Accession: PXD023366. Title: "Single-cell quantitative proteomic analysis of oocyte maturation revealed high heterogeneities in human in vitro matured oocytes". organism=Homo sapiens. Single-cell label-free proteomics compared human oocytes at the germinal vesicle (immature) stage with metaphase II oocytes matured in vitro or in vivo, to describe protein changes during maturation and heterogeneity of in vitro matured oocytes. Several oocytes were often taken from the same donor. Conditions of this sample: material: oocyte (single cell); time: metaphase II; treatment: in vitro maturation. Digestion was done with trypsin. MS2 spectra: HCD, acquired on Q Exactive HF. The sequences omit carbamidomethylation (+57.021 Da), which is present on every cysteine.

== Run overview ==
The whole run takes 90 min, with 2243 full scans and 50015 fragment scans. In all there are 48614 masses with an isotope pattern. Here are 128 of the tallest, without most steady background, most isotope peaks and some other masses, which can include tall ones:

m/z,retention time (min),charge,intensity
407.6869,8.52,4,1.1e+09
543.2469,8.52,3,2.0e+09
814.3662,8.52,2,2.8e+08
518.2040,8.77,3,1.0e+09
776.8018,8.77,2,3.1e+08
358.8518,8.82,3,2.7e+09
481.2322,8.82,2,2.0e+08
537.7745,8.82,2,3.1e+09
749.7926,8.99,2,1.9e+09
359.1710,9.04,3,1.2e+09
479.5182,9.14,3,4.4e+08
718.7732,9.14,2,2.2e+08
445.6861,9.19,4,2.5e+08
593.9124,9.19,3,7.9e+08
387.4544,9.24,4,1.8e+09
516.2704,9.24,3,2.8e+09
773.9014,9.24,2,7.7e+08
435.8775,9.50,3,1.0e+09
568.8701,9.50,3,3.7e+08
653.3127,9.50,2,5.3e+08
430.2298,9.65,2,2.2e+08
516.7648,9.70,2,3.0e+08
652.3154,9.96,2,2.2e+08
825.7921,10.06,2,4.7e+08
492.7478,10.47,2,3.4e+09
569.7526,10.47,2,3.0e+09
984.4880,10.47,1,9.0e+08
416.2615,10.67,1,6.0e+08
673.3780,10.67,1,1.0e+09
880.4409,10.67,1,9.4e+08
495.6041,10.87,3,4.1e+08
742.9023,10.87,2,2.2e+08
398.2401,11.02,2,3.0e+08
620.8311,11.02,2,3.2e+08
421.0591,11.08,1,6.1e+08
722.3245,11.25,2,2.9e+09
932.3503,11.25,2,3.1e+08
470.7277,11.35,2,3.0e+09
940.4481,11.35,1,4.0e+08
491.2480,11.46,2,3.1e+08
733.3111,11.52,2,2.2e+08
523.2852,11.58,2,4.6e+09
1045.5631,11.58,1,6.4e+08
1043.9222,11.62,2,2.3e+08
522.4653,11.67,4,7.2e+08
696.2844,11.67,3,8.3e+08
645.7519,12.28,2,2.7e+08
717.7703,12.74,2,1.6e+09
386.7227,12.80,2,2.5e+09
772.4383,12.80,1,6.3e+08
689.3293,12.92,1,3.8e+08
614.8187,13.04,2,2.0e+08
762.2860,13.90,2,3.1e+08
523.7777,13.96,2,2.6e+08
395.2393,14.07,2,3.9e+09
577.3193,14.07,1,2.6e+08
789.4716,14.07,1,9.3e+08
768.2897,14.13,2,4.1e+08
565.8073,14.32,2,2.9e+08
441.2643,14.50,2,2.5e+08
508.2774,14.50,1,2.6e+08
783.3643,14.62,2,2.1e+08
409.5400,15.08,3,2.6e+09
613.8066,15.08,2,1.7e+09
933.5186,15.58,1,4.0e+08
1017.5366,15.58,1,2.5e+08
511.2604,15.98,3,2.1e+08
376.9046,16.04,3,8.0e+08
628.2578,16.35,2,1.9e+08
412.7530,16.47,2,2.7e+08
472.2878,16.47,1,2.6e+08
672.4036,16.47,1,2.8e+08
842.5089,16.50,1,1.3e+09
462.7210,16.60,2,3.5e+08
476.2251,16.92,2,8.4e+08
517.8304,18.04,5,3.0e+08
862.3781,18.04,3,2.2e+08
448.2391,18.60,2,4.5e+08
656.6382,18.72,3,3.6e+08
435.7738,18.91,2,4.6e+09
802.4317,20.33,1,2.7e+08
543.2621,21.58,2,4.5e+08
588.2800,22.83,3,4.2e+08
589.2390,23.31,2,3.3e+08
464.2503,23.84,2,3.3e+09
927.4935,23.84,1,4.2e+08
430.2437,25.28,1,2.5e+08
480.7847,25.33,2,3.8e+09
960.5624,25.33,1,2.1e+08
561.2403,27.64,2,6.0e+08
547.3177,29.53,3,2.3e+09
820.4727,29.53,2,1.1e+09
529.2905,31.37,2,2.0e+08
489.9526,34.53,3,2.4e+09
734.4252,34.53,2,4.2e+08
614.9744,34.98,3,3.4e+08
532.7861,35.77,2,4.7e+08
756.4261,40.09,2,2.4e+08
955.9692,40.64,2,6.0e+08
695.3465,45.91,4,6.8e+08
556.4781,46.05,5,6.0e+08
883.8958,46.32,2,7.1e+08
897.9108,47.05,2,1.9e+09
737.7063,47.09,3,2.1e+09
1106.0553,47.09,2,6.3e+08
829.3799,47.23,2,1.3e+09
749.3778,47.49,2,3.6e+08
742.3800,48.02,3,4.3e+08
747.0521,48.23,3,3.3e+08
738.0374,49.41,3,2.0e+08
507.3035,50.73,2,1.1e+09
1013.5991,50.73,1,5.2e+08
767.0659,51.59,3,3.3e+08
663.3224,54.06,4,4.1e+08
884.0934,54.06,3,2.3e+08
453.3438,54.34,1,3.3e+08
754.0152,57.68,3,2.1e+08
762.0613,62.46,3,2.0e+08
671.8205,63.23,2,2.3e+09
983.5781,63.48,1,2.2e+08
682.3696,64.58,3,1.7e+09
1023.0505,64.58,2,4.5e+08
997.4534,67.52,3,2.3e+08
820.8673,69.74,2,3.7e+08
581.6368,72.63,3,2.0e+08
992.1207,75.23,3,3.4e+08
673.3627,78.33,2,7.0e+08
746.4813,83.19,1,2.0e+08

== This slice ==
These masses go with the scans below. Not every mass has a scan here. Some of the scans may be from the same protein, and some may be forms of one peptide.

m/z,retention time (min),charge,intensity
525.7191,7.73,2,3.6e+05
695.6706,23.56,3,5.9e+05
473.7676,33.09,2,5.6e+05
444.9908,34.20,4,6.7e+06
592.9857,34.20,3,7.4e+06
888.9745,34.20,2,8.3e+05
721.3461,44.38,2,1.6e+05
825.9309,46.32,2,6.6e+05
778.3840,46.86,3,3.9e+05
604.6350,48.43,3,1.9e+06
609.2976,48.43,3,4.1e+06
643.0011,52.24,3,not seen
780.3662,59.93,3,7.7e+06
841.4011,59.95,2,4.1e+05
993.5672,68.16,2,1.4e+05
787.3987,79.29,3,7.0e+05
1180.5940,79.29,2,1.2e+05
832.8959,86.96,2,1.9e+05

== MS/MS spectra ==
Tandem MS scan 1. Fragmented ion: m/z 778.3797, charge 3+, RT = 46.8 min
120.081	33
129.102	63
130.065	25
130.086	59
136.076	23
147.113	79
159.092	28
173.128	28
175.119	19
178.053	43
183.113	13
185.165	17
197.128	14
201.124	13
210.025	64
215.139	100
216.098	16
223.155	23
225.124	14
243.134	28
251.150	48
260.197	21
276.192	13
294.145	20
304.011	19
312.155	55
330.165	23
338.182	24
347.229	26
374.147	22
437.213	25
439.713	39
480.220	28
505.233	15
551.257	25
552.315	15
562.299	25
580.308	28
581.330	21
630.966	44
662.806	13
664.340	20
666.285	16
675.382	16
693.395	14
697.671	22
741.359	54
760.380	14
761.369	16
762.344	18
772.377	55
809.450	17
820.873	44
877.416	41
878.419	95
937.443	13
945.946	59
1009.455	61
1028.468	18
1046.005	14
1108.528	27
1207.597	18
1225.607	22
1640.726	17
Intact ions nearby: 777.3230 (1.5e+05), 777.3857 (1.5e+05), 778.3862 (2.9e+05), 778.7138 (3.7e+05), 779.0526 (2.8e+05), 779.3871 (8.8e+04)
Match: EISIHLTNTSEVMHCSFSLK
Reliability: confident, 99%
Ions assigned:
215.139 → a2+
878.419 → y7+
147.113 → y1+
129.102 → y1-H2O+
1009.455 → y8+
945.946 → y16++
130.086 → y1-NH3+
772.377 → parent-H2O+++
312.155 → b3-H2O+
741.359 → y6+
251.150 → int IH
820.873 → y14++
877.416 → y15++
439.713 → y7++
120.081 → F immonium
243.134 → b2+
580.308 → b5+
173.128 → int IS-CO
1108.528 → y9+
347.229 → y3+
562.299 → b5-H2O+
338.182 → int SIH
330.165 → b3+
223.155 → int IH-CO
697.671 → y18+++
1225.607 → b11+
260.197 → y2+
581.330 → y5+
1028.468 → b18-H2O++
1207.597 → b11-H2O+
1640.726 → y14+
216.098 → int TN
675.382 → b6-H2O+
552.315 → a5+
505.233 → y8++
693.395 → b6+
225.124 → b2-H2O+
1046.005 → y18++
183.113 → int IS-H2O
662.806 → y11++
201.124 → int IS

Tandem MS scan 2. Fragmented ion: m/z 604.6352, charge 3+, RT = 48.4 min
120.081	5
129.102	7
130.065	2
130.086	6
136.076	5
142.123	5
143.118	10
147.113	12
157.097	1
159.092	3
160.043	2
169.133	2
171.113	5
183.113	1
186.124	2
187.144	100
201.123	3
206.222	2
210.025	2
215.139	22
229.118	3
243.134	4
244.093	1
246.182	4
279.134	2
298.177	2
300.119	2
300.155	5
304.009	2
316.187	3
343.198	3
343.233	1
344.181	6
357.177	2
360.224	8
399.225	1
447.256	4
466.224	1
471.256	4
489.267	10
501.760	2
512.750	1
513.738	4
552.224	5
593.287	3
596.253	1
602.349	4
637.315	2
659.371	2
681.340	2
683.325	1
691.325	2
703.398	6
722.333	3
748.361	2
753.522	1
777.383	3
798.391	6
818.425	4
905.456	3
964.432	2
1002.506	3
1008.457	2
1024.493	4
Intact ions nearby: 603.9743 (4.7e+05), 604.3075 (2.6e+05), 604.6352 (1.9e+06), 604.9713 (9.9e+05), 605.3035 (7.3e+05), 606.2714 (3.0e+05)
Match: TITLEVEPSDTIENVK + an aluminium ion in place of three protons (+23.958 Da) (site open)
Reliability: fairly confident, 90%
Ions assigned:
187.144 → a2+
215.139 → b2+
147.113 → y1+
489.267 → y4+
360.224 → y3+
129.102 → y1-H2O+
130.086 → y1-NH3+
344.181 → int TIE
703.398 → y6+
602.349 → y5+
246.182 → y2+
471.256 → y4-H2O+
818.425 → y7+
243.134 → int IE
1002.506 → y9+
343.198 → y3-NH3+
201.123 → int VE-CO
316.187 → b3+
905.456 → y8+
229.118 → int VE
357.177 → int IEN
298.177 → b3-H2O+
501.760 → y9++
300.119 → int PSD
681.340 → b6+
244.093 → int EN

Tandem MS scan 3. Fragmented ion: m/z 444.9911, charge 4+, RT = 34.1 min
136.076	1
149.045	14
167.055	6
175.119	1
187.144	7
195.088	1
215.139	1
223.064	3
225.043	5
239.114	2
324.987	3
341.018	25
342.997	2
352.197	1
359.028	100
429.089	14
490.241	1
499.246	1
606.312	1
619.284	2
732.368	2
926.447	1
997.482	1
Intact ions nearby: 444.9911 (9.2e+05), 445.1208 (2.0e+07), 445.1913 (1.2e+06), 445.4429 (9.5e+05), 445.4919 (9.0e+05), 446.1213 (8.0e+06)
Match: TLTHLTLAGHIEWER
Reliability: fairly confident, 90%
Ions assigned:
187.144 → a2+
619.284 → y4+
732.368 → y5+
215.139 → b2+
499.246 → y8++
490.241 → y3+
175.119 → y1+
606.312 → y10++
997.482 → y8+
926.447 → y7+

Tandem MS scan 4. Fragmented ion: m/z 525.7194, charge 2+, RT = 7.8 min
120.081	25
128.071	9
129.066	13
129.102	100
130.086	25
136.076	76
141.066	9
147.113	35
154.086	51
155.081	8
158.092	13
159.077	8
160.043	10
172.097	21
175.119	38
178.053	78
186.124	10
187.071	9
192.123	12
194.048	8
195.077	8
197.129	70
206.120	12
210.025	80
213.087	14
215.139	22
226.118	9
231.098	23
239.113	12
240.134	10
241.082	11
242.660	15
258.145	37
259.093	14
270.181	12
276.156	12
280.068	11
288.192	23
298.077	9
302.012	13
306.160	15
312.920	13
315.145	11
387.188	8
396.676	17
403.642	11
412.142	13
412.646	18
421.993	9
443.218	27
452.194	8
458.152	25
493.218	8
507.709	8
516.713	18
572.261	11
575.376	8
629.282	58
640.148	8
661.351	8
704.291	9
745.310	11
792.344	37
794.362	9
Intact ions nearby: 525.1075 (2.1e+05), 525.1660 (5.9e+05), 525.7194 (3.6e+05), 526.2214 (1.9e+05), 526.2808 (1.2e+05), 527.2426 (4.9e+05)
Match: EEYGEHMR
Reliability: confident, 99%
Ions assigned:
136.076 → Y immonium
629.282 → y5+
175.119 → y1+
792.344 → y6+
443.218 → y3+
231.098 → a2+
516.713 → parent-H2O++
396.676 → y6++
306.160 → y2+
259.093 → b2+
158.092 → y1-NH3+
241.082 → b2-H2O+
315.145 → y5++
572.261 → y4+
452.194 → y7-H2O++

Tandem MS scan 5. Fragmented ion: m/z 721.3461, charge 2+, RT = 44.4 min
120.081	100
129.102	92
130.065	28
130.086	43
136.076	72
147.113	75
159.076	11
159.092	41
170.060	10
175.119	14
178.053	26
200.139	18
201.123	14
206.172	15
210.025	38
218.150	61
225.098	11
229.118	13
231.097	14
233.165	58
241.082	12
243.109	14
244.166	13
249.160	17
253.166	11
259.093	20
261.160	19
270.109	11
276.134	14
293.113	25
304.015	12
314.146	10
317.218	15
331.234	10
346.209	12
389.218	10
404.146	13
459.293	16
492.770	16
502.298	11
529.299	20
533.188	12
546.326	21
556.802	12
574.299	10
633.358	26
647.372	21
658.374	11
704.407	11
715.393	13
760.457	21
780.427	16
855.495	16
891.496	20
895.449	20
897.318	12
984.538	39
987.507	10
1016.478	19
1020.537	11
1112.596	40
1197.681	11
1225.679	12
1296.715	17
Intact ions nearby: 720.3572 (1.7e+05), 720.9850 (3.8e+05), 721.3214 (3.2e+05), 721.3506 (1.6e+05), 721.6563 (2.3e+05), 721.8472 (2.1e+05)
Match: EEYEMLTSLAQK
Reliability: leaning, 75%
Alternative assignments: EEYEMLTSLQAK (doubtful, 25%)
Ions assigned (best match):
129.102 → y1-H2O+
147.113 → y1+
136.076 → Y immonium
130.086 → y1-NH3+
546.326 → y5+
760.457 → y7+
647.372 → y6+
259.093 → b2+
529.299 → y5-NH3+
891.496 → y8+
459.293 → y4+
231.097 → a2+
404.146 → b3-H2O+
533.188 → b4-H2O+
241.082 → b2-H2O+
346.209 → y3+
1020.537 → y9+
Likely interfering peptide: IRLEETLEQLAK, 2+, precursor 721.92. Ions: y2+ 218.150, y3+ 331.234, b7+ 855.495, b8+ 984.538, b9+ 1112.596, b10+ 1225.679, b11+ 1296.715

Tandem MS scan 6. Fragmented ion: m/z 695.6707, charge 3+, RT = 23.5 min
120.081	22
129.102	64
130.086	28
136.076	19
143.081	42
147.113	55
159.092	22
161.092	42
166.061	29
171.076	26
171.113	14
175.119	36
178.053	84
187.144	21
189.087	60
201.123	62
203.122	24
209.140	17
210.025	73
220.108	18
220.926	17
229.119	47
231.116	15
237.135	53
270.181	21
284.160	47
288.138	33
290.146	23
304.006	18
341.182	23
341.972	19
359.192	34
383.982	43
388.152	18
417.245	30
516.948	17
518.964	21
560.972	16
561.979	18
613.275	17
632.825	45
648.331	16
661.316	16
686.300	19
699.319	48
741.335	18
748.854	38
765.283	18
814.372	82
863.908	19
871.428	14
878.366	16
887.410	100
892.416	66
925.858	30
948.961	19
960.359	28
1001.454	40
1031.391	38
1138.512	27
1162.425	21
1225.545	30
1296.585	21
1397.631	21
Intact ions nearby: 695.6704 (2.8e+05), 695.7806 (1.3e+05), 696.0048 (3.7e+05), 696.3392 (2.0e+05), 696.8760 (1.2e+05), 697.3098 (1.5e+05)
Match: STIGVMVTASHNPEEDNGVK
Reliability: confident, 99%
Ions assigned:
887.410 → y8+
814.372 → y15++
892.416 → y17++
129.102 → y1-H2O+
201.123 → int VT
189.087 → b2+
147.113 → y1+
699.319 → y13++
284.160 → b3-H2O+
161.092 → a2+
1001.454 → y9+
748.854 → y14++
359.192 → b4+
288.138 → int GVM
1225.545 → y11+
417.245 → y4+
130.086 → y1-NH3+
1138.512 → y10+
171.076 → b2-H2O+
203.122 → int VM-CO
341.182 → b4-H2O+
270.181 → int IGV
1296.585 → y12+
1397.631 → y13+
948.961 → y18++
863.908 → y16++
613.275 → y11++
661.316 → y6+
648.331 → b13++
231.116 → int VM
171.113 → int IG

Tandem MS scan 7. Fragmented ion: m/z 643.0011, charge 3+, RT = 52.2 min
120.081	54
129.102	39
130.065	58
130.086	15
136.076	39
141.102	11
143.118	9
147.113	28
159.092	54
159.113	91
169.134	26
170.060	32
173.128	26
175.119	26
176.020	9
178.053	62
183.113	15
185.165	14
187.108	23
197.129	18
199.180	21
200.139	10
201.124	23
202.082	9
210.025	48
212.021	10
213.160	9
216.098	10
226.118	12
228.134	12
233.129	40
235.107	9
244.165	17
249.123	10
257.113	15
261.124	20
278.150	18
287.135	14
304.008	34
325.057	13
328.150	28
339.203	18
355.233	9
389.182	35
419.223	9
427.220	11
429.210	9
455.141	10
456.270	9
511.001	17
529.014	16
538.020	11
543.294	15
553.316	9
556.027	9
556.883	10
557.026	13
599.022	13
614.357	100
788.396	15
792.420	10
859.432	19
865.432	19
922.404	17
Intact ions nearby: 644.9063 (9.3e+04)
Match: VPPGALIQDICGDWEKK with an M+1 precursor
Reliability: tentative, 60%
Ions assigned:
159.092 → W immonium
129.102 → y1-H2O+
147.113 → y1+
169.134 → a2+
865.432 → y15++
197.129 → b2+
922.404 → y7+
130.086 → y1-NH3+
788.396 → y13++

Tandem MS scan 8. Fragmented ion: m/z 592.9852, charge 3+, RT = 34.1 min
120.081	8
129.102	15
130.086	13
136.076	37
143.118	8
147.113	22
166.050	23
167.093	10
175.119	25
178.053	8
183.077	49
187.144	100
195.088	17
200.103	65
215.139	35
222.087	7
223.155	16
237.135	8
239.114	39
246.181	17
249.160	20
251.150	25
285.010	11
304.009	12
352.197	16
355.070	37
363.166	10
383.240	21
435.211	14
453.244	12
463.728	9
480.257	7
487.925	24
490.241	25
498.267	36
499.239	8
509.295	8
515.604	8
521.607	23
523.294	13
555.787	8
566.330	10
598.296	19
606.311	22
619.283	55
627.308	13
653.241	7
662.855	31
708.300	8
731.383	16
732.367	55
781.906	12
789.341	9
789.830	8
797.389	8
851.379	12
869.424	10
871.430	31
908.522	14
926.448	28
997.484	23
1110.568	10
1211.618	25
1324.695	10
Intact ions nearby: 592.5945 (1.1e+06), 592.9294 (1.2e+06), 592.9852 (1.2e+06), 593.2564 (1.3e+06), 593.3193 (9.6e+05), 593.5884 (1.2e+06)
The same neutral mass as scan 3, at another charge and at about the same time. The peaks in common include scan 3's b2+, y1+, y3+, y4+, y5+, y7+, y8+ and y10++.
Match: TLTHLTLAGHIEWER
Reliability: confident, 99%
Ions assigned:
187.144 → a2+
619.283 → y4+
732.367 → y5+
239.114 → int TH
215.139 → b2+
662.855 → y11++
926.448 → y7+
175.119 → y1+
1211.618 → y10+
490.241 → y3+
251.150 → int HL
487.925 → y12+++
997.484 → y8+
521.607 → y13+++
606.311 → y10++
195.088 → int GH
352.197 → int LTH
223.155 → int HL-CO
731.383 → y12++
908.522 → b9+
523.294 → b10++
453.244 → b4+
781.906 → y13++
869.424 → y6+
1324.695 → y11+
167.093 → int GH-CO
1110.568 → y9+
566.330 → b5+
463.728 → y7++
555.787 → y9++

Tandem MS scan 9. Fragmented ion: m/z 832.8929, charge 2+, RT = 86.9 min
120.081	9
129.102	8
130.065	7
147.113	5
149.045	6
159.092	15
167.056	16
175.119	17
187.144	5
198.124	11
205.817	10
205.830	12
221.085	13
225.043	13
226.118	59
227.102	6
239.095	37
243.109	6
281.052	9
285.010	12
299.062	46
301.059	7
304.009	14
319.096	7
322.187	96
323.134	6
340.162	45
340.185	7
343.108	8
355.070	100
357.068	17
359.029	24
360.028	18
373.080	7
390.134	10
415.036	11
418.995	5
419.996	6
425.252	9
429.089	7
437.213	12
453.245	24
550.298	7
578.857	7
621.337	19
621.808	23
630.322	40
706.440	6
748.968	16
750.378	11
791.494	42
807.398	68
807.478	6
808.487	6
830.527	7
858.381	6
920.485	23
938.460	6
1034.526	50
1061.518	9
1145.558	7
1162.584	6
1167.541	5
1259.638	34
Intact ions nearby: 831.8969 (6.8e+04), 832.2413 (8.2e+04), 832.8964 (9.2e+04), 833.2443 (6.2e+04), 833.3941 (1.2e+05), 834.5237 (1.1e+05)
Match: none found

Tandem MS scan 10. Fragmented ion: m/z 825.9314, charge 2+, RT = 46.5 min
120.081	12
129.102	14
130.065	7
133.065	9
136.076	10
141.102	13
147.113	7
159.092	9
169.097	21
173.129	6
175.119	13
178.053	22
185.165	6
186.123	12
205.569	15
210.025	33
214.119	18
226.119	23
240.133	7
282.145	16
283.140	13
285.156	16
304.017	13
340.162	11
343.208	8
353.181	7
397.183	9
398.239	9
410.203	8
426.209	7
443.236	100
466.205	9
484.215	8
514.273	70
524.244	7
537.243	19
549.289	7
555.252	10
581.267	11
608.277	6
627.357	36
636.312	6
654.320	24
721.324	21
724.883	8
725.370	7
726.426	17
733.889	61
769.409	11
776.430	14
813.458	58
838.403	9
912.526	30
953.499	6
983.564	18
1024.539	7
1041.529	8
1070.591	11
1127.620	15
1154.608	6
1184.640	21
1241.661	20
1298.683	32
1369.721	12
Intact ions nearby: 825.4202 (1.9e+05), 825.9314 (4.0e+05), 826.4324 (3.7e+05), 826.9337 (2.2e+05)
Match: [Acetyl]-AAPAGGGGSAVSVLAPNGR
Reliability: confident, 99%
Ions assigned:
443.236 → y4+
514.273 → y5+
733.889 → y17++
813.458 → y8+
627.357 → y6+
1298.683 → y15+
912.526 → y9+
226.119 → int PAG
721.324 → b10-H2O+
1184.640 → y13+
169.097 → int AP
1241.661 → y14+
983.564 → y10+
726.426 → y7+
282.145 → b3+
1127.620 → y12+
141.102 → int AP-CO
283.140 → int APN
175.119 → y1+
1369.721 → y16+
769.409 → y18++
1070.591 → y11+
581.267 → b8+
340.162 → int APNG
397.183 → int PAGGGG
838.403 → b11+
724.883 → y17-H2O++
410.203 → b5+
524.244 → b7+
240.133 → int APA
353.181 → b4+
426.209 → y4-NH3+
725.370 → y17-NH3++

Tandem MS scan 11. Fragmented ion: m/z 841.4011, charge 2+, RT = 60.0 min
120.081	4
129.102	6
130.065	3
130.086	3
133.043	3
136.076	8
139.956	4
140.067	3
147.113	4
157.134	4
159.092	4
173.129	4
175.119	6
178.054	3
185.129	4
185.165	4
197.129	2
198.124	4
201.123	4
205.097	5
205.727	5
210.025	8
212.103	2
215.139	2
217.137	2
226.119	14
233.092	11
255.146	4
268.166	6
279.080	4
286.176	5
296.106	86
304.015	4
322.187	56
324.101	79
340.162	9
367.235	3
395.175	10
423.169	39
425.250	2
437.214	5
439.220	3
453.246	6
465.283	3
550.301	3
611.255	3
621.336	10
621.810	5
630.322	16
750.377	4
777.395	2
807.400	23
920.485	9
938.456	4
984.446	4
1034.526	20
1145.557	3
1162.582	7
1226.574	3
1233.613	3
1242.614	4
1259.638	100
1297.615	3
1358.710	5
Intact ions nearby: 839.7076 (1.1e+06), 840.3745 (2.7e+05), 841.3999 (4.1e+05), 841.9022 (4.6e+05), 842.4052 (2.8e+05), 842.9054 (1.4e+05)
Match: CYVPQNLGEALDFR
Reliability: fairly confident, 90%
Ions assigned:
1259.638 → y11+
296.106 → a2+
324.101 → b2+
322.187 → y2+
423.169 → b3+
807.400 → y7+
1034.526 → y9+
630.322 → y11++
226.119 → int PQ
621.336 → y5+
395.175 → a3+
340.162 → int PQN
920.485 → y8+
136.076 → Y immonium
1162.582 → y10+
453.246 → int PQNL
175.119 → y1+
621.810 → y11-NH3++
1358.710 → y12+
437.214 → y3+
120.081 → F immonium
1242.614 → y11-NH3+
157.134 → int AL-CO
750.377 → y6+
185.129 → int AL
198.124 → int PQ-CO
133.043 → a1+
1145.557 → y10-NH3+
550.301 → y4+
197.129 → int VP

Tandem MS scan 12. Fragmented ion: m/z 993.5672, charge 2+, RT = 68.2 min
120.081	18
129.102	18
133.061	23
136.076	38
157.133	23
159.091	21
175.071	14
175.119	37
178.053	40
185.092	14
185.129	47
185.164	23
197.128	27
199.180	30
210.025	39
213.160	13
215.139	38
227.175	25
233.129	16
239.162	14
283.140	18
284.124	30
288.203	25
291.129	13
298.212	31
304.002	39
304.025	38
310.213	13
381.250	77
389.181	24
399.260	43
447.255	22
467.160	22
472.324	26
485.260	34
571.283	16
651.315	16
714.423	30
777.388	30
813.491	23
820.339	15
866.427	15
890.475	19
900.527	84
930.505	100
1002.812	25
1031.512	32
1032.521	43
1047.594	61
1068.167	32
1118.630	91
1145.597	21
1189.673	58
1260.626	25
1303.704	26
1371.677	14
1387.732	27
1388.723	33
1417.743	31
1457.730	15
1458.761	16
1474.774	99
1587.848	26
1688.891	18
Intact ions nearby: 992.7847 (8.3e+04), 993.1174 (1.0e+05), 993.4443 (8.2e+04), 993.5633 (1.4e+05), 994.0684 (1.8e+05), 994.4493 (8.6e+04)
Match: ALITLGNNAAFSVNQAIIR
Reliability: fairly confident, 90%
Ions assigned:
1474.774 → y14+
1118.630 → y10+
900.527 → y8+
381.250 → b4-H2O+
1047.594 → y9+
1189.673 → y11+
185.129 → b2+
399.260 → b4+
215.139 → int IT
175.119 → y1+
298.212 → b3+
1417.743 → y13+
714.423 → y6+
199.180 → int LI-CO
197.128 → int IT-H2O
472.324 → y4+
1587.848 → y15+
1303.704 → y12+
227.175 → int LI
288.203 → y2+
157.133 → a2+
813.491 → y7+
120.081 → F immonium
1688.891 → y16+
1457.730 → y14-NH3+

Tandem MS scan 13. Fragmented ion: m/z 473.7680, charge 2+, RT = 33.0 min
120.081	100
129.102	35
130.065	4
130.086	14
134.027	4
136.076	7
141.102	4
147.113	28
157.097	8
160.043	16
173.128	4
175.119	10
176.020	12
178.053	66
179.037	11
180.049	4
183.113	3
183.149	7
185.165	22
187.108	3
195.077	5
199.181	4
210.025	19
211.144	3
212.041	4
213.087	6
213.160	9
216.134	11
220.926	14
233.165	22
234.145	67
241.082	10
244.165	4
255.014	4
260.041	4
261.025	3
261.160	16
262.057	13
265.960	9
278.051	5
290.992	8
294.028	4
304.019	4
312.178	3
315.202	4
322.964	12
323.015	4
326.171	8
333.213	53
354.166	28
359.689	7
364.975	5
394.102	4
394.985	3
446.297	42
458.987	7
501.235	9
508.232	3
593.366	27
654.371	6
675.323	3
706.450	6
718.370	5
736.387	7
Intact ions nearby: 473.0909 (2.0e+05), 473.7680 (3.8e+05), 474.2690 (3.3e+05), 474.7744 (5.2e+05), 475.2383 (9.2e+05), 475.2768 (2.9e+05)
Match: EE[Dehydrated]LFIVSK
Reliability: tentative, 45%
Alternative assignments: E[Dehydrated]ELFIVSK (tentative, 45%)
Ions assigned (best match):
120.081 → F immonium
234.145 → y2+
333.213 → y3+
446.297 → y4+
129.102 → y1-H2O+
354.166 → b3+
147.113 → y1+
593.366 → y5+
185.165 → int IV-CO
233.165 → int LF-CO
261.160 → int LF
130.086 → y1-NH3+
216.134 → y2-H2O+
241.082 → b2+
501.235 → b4+
213.160 → int IV
326.171 → a3+
213.087 → a2+
706.450 → y6+
315.202 → y3-H2O+
187.108 → int VS

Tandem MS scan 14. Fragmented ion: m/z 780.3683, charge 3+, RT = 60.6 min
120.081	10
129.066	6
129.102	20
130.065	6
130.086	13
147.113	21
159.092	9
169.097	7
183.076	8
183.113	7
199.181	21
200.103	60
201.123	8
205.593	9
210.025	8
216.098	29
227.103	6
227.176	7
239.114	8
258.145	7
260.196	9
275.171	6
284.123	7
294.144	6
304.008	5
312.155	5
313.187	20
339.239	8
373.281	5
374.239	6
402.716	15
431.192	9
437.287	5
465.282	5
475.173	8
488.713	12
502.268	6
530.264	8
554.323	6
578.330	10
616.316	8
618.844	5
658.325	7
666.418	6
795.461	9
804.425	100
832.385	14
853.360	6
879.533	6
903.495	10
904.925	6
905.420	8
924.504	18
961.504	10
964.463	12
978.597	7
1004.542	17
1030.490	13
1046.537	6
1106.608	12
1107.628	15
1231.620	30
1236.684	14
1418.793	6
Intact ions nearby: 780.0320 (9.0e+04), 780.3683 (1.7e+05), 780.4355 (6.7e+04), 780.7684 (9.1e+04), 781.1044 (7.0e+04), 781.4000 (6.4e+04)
Match: GAQCLPFSHYFPTPADLCEK with an M+1 precursor
Reliability: leaning, 80%
Ions assigned:
147.113 → y1+
129.102 → y1-H2O+
832.385 → y7+
130.086 → y1-NH3+
1030.490 → y9+
120.081 → F immonium
905.420 → y15++ isotope
239.114 → b3-H2O+
258.145 → y2-H2O+
904.925 → y15++
129.066 → b2+

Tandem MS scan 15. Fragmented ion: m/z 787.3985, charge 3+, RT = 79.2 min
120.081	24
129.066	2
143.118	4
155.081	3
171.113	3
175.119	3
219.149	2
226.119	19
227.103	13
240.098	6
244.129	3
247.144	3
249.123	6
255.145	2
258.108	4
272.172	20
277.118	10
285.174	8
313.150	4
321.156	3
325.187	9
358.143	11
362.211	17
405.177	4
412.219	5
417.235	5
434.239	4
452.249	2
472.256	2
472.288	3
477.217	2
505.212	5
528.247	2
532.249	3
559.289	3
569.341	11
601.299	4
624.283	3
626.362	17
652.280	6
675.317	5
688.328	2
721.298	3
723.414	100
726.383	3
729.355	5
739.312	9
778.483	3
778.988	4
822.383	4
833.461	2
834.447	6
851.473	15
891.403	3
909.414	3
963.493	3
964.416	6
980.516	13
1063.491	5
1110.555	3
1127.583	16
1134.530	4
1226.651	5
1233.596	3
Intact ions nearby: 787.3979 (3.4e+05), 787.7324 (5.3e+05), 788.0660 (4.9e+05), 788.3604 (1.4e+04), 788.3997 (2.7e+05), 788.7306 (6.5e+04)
Match: VAPEMFFSPQVFEQPGPSIPR
Reliability: confident, 99%
Ions assigned:
723.414 → y7+
120.081 → F immonium
272.172 → y2+
226.119 → int PQ
362.211 → y7++
626.362 → y6+
1127.583 → y10+
851.473 → y8+
227.103 → int PE
980.516 → y9+
569.341 → y5+
358.143 → int PEM
277.118 → int FE
325.187 → int PQV
739.312 → int PEMFFS
285.174 → y5++
834.447 → y8-NH3+
652.280 → int PEMFF
240.098 → int EQ-H2O
249.123 → int FE-CO
1226.651 → y11+
417.235 → y8-H2O++
675.317 → b6+
505.212 → int PEMF
412.219 → int SPQV
729.355 → int PQVFEQ
822.383 → b7+
405.177 → int FEQ
1134.530 → b10+
258.108 → int EQ
143.118 → a2+
313.150 → int SPQ
601.299 → int PQVFE
155.081 → int PG
171.113 → b2+
909.414 → b8+
963.493 → y9-NH3+
175.119 → y1+
1110.555 → y10-NH3+
1233.596 → b11+
247.144 → int VF
891.403 → b8-H2O+
726.383 → y13++
472.288 → y4+
219.149 → int VF-CO
255.145 → y2-NH3+
452.249 → int PGPSI
833.461 → y8-H2O+
472.256 → int PQVF
528.247 → b5+

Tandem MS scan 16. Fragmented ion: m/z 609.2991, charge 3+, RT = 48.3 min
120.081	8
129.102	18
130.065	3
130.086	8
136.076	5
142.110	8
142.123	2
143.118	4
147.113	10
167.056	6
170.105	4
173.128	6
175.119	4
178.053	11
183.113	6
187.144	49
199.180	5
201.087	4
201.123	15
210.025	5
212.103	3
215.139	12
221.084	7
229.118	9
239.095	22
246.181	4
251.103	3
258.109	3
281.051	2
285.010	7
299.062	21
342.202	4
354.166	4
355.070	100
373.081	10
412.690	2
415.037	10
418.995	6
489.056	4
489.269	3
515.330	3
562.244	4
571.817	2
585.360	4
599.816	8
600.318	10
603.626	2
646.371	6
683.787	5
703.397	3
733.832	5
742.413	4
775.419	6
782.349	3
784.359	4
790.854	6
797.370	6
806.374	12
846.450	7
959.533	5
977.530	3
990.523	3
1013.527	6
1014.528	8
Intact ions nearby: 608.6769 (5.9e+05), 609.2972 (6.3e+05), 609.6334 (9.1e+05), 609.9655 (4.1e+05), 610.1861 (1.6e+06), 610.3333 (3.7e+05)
Match: TITLEVEPSDTIENVK with a potassium ion in place of a proton (+37.956 Da); the site is not settled
Reliability: tentative, 40%
Ions assigned:
187.144 → a2+
129.102 → y1-H2O+
215.139 → b2+
806.374 → y14++
147.113 → y1+
130.086 → y1-NH3+
797.370 → y14-H2O++
342.202 → int LEV
246.181 → y2+
703.397 → y6+
489.269 → y4+
603.626 → parent-NH3+++

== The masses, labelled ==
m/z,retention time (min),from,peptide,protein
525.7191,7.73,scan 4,EEYGEHMR,ACTL8
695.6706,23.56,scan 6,STIGVMVTASHNPEEDNGVK,PGM3
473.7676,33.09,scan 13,EE[Dehydrated]LFIVSK (site uncertain),AKR1B1
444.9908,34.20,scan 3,TLTHLTLAGHIEWER,NLRP7
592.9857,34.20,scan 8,TLTHLTLAGHIEWER,NLRP7
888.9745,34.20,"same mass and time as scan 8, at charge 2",TLTHLTLAGHIEWER,NLRP7
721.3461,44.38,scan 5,EEYEMLTSLAQK (uncertain),"STK31, if the peptide is right"
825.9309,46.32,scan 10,[Acetyl]-AAPAGGGGSAVSVLAPNGR,ASPSCR1
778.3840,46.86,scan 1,EISIHLTNTSEVMHCSFSLK,NLRP7
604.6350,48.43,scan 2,TITLEVEPSDTIENVK with an aluminium ion in place of three protons (+23.958 Da); the site is not settled,RPS27A (or a close relative)
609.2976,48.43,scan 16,"TITLEVEPSDTIENVK and a potassium ion in place of a proton (+37.956 Da), position not fixed by the fragments (only a guess)","RPS27A (or a close relative), if the peptide is right"
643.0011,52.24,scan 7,VPPGALIQDICGDWEKK with an M+1 precursor (uncertain),"NLRP7, if the peptide is right"
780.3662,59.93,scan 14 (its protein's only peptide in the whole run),GAQCLPFSHYFPTPADLCEK with an M+1 precursor (uncertain),"IZUMO1R, if the peptide is right (rests on one peptide)"
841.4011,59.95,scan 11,CYVPQNLGEALDFR,ACTL8
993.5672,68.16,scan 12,ALITLGNNAAFSVNQAIIR,ARMC10
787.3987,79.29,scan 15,VAPEMFFSPQVFEQPGPSIPR,ACTL8
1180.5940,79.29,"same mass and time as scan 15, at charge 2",VAPEMFFSPQVFEQPGPSIPR,ACTL8
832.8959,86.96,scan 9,unlabelled,-

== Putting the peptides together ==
- Scans 1, 3 and 8: 2 peptides of NACHT, LRR and PYD domains-containing protein 7 (NLRP7, Q8WX94). These scans cover residues 593-612 and 732-746 of its 980 residues. Scan 7 may belong here too.
- Scans 4, 11 and 15: 3 peptides of Actin-like protein 8 (ACTL8, Q9H568). These scans cover residues 212-225, 254-274 and 358-365 of its 366 residues.